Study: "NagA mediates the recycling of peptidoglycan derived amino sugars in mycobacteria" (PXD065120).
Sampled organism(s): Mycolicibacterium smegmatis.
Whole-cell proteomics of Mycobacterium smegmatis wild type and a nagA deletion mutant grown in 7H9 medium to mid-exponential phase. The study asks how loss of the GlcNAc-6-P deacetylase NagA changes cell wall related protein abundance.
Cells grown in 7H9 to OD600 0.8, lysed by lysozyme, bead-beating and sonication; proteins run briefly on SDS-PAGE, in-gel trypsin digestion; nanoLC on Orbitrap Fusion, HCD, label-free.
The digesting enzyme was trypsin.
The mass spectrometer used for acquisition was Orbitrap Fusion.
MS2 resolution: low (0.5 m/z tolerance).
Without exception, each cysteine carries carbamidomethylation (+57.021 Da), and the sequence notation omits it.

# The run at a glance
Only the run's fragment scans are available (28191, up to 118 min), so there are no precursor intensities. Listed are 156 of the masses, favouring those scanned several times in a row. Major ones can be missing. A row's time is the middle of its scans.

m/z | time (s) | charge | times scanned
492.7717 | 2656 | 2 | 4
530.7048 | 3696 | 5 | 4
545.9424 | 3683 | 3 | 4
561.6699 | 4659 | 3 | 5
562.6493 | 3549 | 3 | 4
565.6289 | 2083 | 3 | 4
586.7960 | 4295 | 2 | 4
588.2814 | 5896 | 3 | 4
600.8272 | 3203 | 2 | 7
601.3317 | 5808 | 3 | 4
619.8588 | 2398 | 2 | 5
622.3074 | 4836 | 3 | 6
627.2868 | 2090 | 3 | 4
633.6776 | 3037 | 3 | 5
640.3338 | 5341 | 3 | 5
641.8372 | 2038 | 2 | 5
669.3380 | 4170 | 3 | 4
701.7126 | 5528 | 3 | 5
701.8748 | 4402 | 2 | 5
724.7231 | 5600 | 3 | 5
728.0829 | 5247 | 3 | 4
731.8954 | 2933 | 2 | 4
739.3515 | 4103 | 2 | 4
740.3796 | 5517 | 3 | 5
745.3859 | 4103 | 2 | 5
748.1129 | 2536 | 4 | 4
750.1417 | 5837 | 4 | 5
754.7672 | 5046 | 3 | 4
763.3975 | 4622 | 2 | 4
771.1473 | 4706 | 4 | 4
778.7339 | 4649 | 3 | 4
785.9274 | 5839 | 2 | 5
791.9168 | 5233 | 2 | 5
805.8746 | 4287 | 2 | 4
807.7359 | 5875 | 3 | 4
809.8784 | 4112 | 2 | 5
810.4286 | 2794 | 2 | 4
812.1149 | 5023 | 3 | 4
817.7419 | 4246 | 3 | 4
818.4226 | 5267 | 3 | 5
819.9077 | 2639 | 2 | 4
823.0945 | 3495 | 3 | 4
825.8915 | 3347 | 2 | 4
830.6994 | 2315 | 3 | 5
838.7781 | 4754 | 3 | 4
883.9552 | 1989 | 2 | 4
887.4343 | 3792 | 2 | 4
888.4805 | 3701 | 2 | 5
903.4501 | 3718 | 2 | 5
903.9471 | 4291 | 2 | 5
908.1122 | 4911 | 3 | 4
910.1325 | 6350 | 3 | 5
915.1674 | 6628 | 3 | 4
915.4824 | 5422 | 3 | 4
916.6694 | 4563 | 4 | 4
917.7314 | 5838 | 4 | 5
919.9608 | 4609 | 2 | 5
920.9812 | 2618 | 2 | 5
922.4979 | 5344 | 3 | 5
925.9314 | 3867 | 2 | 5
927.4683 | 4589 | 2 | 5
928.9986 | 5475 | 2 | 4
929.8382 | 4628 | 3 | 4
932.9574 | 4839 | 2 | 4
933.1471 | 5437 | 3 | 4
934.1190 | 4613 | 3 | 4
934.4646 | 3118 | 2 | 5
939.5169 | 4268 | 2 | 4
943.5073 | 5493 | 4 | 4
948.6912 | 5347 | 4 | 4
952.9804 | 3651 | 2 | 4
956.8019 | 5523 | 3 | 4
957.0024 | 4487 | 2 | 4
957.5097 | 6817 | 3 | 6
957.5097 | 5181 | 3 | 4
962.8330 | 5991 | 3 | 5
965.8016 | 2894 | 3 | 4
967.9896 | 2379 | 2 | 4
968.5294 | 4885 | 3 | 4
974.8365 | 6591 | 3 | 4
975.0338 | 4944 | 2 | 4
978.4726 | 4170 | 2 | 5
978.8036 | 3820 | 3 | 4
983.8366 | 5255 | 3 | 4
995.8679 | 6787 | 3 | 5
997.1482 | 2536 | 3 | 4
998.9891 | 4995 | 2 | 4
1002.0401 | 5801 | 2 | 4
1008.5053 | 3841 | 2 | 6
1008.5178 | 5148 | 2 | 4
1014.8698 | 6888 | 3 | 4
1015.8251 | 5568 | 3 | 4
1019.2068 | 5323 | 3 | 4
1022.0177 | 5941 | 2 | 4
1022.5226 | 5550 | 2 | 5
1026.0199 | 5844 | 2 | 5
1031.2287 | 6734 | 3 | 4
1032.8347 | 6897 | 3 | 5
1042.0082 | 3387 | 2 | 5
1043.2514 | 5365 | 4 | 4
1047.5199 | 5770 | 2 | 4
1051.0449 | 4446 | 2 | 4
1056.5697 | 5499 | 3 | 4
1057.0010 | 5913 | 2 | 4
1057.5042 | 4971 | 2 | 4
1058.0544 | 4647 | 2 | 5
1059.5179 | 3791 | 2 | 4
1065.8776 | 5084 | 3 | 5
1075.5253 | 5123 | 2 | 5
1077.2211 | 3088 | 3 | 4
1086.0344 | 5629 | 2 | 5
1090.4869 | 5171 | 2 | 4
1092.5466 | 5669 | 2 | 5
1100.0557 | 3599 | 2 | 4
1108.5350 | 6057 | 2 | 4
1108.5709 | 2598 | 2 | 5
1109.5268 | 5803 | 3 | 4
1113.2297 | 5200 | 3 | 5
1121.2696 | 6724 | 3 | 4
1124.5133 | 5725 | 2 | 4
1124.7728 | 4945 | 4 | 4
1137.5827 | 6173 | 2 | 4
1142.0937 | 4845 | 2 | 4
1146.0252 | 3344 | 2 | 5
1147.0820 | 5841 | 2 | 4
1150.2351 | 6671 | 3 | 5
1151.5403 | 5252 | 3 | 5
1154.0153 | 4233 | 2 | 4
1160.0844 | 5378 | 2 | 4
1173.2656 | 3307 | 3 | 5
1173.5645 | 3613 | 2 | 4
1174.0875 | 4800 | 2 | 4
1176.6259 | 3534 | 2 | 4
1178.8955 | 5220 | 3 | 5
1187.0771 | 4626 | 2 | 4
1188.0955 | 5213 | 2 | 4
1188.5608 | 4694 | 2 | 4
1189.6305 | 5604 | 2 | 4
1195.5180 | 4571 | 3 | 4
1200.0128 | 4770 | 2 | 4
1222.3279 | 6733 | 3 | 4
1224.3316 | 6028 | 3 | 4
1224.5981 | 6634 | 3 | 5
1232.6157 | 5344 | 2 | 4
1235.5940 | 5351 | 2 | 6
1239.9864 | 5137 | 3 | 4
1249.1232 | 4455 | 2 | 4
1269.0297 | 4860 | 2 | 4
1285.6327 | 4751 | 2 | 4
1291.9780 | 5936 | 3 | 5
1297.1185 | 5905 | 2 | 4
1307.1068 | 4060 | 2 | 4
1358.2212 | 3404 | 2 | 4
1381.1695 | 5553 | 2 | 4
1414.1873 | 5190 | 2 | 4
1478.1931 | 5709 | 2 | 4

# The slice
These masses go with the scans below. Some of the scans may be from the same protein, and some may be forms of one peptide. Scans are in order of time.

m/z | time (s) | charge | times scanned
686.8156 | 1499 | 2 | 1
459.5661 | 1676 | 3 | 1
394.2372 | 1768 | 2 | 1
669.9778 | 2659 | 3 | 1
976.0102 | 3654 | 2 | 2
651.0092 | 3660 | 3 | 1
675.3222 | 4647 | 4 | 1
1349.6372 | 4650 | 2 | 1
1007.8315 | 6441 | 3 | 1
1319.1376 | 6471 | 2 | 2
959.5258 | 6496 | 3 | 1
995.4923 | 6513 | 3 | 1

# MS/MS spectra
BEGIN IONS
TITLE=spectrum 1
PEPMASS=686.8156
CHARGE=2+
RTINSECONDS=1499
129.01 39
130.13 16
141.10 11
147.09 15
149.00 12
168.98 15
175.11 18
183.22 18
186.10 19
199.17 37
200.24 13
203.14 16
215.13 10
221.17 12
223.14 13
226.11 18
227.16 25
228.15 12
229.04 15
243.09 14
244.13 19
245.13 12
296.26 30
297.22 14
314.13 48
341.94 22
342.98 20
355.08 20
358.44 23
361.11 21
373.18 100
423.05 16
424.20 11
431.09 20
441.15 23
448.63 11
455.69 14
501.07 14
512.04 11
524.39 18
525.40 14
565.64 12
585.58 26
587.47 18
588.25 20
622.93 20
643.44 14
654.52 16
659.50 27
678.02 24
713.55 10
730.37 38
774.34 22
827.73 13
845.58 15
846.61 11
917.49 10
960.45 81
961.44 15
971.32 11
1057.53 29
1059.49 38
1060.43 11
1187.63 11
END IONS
Peptide call: ANQVDDAAFHER [very strong, 99%]
Interpreted peaks: b2-NH3 (168.98), y1 (175.11), b2 (186.10), b3 (314.13), y3 (441.15), y4 (588.25), parent-H2O 2+ (678.02), y6 (730.37), y8 (960.45), y8 isotope (961.44), y9 (1059.49), y9 isotope (1060.43), y10 (1187.63)

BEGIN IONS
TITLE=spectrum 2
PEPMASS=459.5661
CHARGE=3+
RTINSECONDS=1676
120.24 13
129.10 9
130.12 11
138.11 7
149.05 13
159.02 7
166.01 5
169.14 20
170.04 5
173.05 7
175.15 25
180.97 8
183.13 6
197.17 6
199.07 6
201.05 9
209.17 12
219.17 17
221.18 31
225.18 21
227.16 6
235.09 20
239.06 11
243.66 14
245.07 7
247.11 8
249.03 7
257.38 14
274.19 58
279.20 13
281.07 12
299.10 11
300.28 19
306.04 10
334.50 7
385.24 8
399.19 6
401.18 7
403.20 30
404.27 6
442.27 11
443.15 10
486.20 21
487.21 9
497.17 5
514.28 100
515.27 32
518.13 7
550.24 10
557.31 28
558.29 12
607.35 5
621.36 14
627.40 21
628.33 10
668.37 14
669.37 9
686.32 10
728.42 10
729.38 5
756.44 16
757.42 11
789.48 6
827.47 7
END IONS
Peptide call: LREDIEAM(ox)EVR [very strong, 99%]
Interpreted peaks: y1 (175.15), y2 (274.19), y3-H2O (385.24), b3 (399.19), y3 (403.20), y3 isotope (404.27), b4-NH3 (497.17), b4 (514.28), b4 isotope (515.27), y4 (550.24), y5 (621.36), b5 (627.40), b5 isotope (628.33), b6 (756.44), b7 (827.47)

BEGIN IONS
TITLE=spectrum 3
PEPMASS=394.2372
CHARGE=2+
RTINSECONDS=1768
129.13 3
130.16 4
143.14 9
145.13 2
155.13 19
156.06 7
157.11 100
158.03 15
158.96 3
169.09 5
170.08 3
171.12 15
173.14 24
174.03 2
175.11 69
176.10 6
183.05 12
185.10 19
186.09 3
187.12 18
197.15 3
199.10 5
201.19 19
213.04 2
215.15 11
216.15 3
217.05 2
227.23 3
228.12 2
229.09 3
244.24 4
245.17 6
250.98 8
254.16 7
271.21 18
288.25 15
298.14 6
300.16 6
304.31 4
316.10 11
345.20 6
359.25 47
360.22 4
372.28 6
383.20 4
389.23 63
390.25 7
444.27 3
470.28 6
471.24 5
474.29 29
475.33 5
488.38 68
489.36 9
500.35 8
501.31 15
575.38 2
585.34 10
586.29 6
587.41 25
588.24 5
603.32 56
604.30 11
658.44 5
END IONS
Peptide call: EAVVTIR [very strong, 99%]
Interpreted peaks: y1-H2O (157.11), a2 (173.14), y1 (175.11), b2-H2O (183.05), b2 (201.19), y2-NH3 (271.21), y2 (288.25), b3 (300.16), y3-NH3 (372.28), y3 (389.23), y3 isotope (390.25), y4-H2O (470.28), y4 (488.38), y4 isotope (489.36), b5 (500.35), y5 (587.41), y5 isotope (588.24), y6 (658.44)

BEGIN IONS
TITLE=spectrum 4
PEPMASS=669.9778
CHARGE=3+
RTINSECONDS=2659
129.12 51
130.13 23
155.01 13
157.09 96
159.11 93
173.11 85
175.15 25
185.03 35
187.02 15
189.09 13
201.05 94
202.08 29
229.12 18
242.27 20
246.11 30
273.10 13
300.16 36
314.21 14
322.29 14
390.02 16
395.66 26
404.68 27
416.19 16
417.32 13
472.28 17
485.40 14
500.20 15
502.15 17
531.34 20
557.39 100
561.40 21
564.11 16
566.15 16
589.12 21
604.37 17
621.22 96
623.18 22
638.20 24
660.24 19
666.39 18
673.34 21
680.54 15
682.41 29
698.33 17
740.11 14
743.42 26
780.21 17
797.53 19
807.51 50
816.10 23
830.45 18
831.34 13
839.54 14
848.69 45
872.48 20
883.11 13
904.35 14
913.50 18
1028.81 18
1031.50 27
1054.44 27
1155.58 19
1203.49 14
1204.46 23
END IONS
Peptide call: AELDALKGDGGSSWGNQM(ox)R [very strong, 99%]
Interpreted peaks: y1-H2O (157.09), imm(W) (159.11), a2 (173.11), y1 (175.15), b2 (201.05), b3 (314.21), y2 (322.29), a5 (472.28), b5 (500.20), y4 (564.11), y5 (621.22), y13 2+ (698.33), y6 (807.51), y17 2+ (904.35), b9 (913.50)

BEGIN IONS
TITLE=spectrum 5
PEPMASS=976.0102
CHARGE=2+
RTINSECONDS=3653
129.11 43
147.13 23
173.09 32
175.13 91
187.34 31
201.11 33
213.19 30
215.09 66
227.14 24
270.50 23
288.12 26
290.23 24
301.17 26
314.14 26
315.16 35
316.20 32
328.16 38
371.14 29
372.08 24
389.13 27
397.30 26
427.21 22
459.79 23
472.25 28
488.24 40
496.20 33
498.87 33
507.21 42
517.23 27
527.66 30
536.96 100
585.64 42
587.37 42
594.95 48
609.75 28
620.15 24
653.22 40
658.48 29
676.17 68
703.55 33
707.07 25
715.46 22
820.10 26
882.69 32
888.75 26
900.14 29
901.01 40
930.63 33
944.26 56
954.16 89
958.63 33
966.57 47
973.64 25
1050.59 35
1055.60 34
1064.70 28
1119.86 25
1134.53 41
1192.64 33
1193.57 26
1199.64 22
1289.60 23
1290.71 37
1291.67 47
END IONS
Relative to scan 3, the neutral mass is about 1163.55 Da heavier. Recurring here: scan 3's y1, y2, y3, y4, y5 and y6.
Peptide call: TLLSGEYDEREAVVTIR [very strong, 99%]
Interpreted peaks: y1 (175.13), b2 (215.09), y2 (288.12), b3 (328.16), y3-H2O (371.14), y3 (389.13), b4-H2O (397.30), b5 (472.25), y4 (488.24), y9 2+ (536.96), y5 (587.37), y6 (658.48)

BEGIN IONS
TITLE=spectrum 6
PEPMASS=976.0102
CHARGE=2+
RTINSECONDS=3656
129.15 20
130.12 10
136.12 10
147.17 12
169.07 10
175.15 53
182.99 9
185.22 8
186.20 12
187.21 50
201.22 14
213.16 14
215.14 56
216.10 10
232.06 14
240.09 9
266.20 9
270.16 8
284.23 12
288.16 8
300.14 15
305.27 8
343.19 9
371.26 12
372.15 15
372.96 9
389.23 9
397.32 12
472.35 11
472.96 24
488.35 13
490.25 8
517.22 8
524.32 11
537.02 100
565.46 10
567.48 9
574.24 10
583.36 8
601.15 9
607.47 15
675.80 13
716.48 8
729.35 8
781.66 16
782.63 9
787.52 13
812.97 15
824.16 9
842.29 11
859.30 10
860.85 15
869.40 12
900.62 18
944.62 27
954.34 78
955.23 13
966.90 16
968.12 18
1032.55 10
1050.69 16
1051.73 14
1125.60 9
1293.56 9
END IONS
The same precursor as scan 5 and at about the same time. Recurring here: that scan's b2, b5, y1, y2, y3, y4 and y9 2+.
Peptide call: TLLSGEYDEREAVVTIR [very strong, 99%]
Interpreted peaks: imm(Y) (136.12), y1 (175.15), a2 (187.21), b2 (215.14), y2-H2O (270.16), y2 (288.16), a3 (300.14), y3-H2O (371.26), y3-NH3 (372.15), y3 (389.23), b4-H2O (397.32), b5 (472.35), y4 (488.35), y9 2+ (537.02), b6-H2O (583.36), b6 (601.15), y7 (787.52), parent-H2O 2+ (966.90), b11 (1293.56)

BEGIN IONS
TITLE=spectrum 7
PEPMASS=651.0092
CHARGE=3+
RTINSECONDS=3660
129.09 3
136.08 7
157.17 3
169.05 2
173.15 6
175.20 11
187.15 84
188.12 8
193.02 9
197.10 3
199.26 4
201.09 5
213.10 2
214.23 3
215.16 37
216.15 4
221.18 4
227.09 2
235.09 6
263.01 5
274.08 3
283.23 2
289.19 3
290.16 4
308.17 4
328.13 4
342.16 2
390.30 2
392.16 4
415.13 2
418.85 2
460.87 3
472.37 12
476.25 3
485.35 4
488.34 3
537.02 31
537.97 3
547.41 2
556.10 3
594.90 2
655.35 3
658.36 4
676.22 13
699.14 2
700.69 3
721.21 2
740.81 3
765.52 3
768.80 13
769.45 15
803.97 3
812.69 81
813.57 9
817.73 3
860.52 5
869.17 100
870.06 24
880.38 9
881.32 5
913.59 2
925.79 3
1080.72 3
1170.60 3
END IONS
Same neutral mass as scan 5, in a different charge state and at about the same time. Recurring here: scan 5's b2, b3, y1, y4, y6 and y9 2+.
Peptide call: TLLSGEYDEREAVVTIR [very strong, 99%]
Interpreted peaks: imm(Y) (136.08), y1-H2O (157.17), y1 (175.20), a2 (187.15), b2-H2O (197.10), b2 (215.16), b3 (328.13), b5 or y8 2+ (472.37), y4 (488.34), y9 2+ (537.02), y6 (658.36), y11 2+ (676.22), y13 2+ (768.80), y14 2+ (812.69), y15 2+ (869.17), b16-H2O 2+ or b16-NH3 2+ (880.38)

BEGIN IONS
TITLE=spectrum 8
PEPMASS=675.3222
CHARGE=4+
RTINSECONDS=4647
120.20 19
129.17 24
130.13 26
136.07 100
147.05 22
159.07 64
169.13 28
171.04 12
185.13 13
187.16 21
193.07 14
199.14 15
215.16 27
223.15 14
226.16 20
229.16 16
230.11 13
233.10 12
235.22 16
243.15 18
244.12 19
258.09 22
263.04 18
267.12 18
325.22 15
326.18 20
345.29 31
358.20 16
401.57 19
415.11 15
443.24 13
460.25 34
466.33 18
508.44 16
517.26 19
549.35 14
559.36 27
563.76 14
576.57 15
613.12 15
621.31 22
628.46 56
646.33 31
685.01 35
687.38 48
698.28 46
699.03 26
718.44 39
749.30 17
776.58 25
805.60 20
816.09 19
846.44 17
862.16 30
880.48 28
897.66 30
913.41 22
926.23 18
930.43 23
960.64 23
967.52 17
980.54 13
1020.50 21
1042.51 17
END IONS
Peptide call: WAEKHDYPVEIFDTSYAEEAGIK [very strong, 99%]
Interpreted peaks: imm(F) (120.20), imm(Y) (136.07), y1 (147.05), imm(W) (159.07), y2-NH3 (243.15), b2 (258.09), y5 (517.26), b9 2+ (563.76), b10 2+ (628.46), y6 (646.33), b11 2+ (685.01), b6-H2O or b12-H2O 2+ (749.30), b13 2+ (816.09), y8 (880.48), b7-NH3 (913.41), b7 (930.43), y9 (967.52)

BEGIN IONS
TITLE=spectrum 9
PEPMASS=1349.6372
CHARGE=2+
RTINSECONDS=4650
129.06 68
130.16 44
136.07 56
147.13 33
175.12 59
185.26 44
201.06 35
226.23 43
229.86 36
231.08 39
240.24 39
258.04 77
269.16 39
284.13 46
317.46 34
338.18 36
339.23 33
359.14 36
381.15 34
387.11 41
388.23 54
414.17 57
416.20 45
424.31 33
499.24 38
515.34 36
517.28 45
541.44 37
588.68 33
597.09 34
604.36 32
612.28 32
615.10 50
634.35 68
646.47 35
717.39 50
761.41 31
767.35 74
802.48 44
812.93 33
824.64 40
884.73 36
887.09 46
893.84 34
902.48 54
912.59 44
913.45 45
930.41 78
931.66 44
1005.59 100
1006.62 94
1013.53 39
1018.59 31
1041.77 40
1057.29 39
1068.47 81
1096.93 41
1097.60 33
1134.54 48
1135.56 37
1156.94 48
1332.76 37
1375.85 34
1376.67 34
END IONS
Same neutral mass as scan 8, at another charge and at about the same time. The peaks in common include scan 8's b2, b7, y1, y5 and y6.
Peptide call: WAEKHDYPVEIFDTSYAEEAGIK [very strong, 99%]
Interpreted peaks: y1-H2O (129.06), imm(Y) (136.07), y1 (147.13), b2 (258.04), a3 (359.14), b3 (387.11), y4 (388.23), b4 (515.34), y5 (517.28), y6 (646.47), y7 (717.39), b6 (767.35), b7 (930.41), y10 (1068.47)

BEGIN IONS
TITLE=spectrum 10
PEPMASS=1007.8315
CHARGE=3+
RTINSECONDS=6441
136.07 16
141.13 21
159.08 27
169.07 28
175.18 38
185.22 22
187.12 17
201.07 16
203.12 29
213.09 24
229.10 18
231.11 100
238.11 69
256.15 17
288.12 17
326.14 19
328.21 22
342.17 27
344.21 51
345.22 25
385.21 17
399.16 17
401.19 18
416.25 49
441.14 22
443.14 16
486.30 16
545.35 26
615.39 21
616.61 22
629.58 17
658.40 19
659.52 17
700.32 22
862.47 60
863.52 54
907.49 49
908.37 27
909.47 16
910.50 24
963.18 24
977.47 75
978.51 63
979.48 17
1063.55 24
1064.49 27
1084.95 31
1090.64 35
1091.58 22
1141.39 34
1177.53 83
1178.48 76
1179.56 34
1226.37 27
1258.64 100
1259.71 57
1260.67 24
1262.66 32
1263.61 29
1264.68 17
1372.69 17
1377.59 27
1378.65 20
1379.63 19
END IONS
Peptide call: DLRTEYEVGNPASVLDGDIDGFLEAGIR [very strong, 99%]
Interpreted peaks: imm(Y) (136.07), y1 (175.18), a2 (201.07), b2 (229.10), y2 (288.12), y3-NH3 (328.21), y3 (345.22), b3 (385.21), y4-NH3 (399.16), y4 (416.25), b4 (486.30), y5 (545.35), b5 (615.39), y6 (658.40), y8 (862.47), b7 (907.49), b7 isotope (908.37), y9 (977.47), b9 (1063.55), y10 (1090.64), y10 isotope (1091.58), b10 (1177.53), b10 isotope (1178.48), y12 (1262.66), y12 isotope (1263.61), y13 (1377.59), y13 isotope (1378.65)

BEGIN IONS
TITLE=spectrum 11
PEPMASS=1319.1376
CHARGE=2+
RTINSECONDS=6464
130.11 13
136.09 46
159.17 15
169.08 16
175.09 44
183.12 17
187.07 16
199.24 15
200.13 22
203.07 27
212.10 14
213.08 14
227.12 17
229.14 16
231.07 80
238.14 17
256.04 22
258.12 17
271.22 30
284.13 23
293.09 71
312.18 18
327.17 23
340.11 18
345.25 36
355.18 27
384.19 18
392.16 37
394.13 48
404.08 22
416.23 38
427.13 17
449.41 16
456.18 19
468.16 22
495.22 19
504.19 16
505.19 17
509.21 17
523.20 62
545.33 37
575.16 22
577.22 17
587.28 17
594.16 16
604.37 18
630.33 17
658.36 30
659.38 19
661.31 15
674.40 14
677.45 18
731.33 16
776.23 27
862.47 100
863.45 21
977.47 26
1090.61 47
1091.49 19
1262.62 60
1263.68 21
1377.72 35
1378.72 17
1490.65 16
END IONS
Compared with scan 10, the neutral mass is about 384.21 Da lighter. Shared peaks include that scan's y4, y5, y6, y8, y9, y10, y12 and y13. Moved by the same mass: that scan's b5 to 231.07 (b2 here), b7 to 523.20 (b4 here).
Peptide call: TEYEVGNPASVLDGDIDGFLEAGIR [very strong, 99%]
Interpreted peaks: imm(Y) (136.09), y1 (175.09), a2 (203.07), b2-H2O (213.08), b2 (231.07), y2-NH3 (271.22), y3-H2O (327.17), y3 (345.25), b3 (394.13), y4 (416.23), a4 (495.22), b4-H2O (505.19), b4 (523.20), y5 (545.33), b5-H2O (604.37), y6 (658.36), b6-H2O (661.31), b7-NH3 (776.23), y8 (862.47), y8 isotope (863.45), y9 (977.47), y10 (1090.61), y10 isotope (1091.49), y12 (1262.62), y12 isotope (1263.68), y13 (1377.72), y13 isotope (1378.72), y14 (1490.65)

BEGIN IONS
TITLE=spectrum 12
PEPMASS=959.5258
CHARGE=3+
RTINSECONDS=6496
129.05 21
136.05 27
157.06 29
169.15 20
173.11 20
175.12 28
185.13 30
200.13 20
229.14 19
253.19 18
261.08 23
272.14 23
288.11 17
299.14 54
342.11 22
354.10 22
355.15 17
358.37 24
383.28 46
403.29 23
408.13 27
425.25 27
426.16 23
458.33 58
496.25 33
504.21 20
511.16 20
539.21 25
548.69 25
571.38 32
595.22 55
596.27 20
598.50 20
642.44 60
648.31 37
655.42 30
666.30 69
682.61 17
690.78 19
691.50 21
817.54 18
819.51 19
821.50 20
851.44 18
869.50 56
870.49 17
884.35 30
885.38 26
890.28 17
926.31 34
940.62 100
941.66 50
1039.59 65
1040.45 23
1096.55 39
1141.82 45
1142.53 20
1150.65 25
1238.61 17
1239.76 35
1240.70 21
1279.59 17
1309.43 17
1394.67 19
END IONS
Peptide call: ESHAAVAPYLGVNAADAVTVAQVAIGLLR [very strong, 99%]
Interpreted peaks: imm(Y) (136.05), y1-H2O (157.06), y1 (175.12), y2 (288.11), b3 (354.10), y3-H2O (383.28), b4 (425.25), y4 (458.33), b5 (496.25), b11 2+ (548.69), y5 (571.38), b6 (595.22), b6 isotope (596.27), b12 2+ (598.50), y6 (642.44), b7-H2O (648.31), b13 2+ (655.42), b7 (666.30), b14 2+ (690.78), b17 2+ (819.51), y8 (869.50), y8 isotope (870.49), b9 (926.31), y9 (940.62), y9 isotope (941.66), y10 or b10 (1039.59), b11 (1096.55), y23 2+ (1141.82), b26 2+ (1238.61), y12 (1239.76), y12 isotope (1240.70)

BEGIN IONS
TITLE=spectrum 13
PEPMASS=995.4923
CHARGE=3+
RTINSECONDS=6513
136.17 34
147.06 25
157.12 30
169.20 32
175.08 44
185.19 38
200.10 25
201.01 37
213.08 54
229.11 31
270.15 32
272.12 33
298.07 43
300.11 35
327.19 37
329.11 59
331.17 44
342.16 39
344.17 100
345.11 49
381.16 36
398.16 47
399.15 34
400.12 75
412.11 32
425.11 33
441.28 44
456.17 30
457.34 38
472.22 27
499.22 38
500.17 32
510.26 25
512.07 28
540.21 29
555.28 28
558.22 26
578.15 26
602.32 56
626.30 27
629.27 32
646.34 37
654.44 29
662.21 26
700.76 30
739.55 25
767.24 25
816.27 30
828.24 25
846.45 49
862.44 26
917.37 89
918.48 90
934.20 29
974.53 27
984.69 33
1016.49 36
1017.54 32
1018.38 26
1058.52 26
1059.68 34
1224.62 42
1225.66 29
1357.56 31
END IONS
Peptide call: LDDLPVLYELAAEAGGPDEVAEADAELAK [strong, 90%]
Interpreted peaks: imm(Y) (136.17), y1 (147.06), y2-H2O (200.10), b2 (229.11), y3 (331.17), b3 (344.17), b4 (457.34), y6 (646.34), y8 (846.45), y9 (917.37), y10 (1016.49), b9 (1058.52), b11-H2O (1224.62), b11-H2O isotope (1225.66), y13 (1357.56)

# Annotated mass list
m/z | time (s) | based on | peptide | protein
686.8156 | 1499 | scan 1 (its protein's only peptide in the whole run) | ANQVDDAAFHER | fadD35 (rests on one peptide)
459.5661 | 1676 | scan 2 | LREDIEAM(ox)EVR | prfB
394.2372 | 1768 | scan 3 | EAVVTIR | prfB
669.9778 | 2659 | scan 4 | AELDALKGDGGSSWGNQM(ox)R | prfB
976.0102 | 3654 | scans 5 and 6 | TLLSGEYDEREAVVTIR | prfB
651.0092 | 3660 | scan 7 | TLLSGEYDEREAVVTIR | prfB
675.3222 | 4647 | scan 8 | WAEKHDYPVEIFDTSYAEEAGIK | prfB
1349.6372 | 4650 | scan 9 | WAEKHDYPVEIFDTSYAEEAGIK | prfB
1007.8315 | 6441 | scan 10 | DLRTEYEVGNPASVLDGDIDGFLEAGIR | prfB
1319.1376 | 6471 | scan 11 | TEYEVGNPASVLDGDIDGFLEAGIR | prfB
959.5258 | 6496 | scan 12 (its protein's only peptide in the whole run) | ESHAAVAPYLGVNAADAVTVAQVAIGLLR | amiB1 (rests on one peptide)
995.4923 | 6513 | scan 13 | LDDLPVLYELAAEAGGPDEVAEADAELAK | prfB

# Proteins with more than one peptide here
- Scans 2, 3, 4, 5, 6, 7, 8, 9, 10, 11 and 13: 8 peptides of Peptide chain release factor 2 (prfB, A0QU58). These scans cover residues 75-131, 153-175, 303-321 and 333-360 of its 368 residues.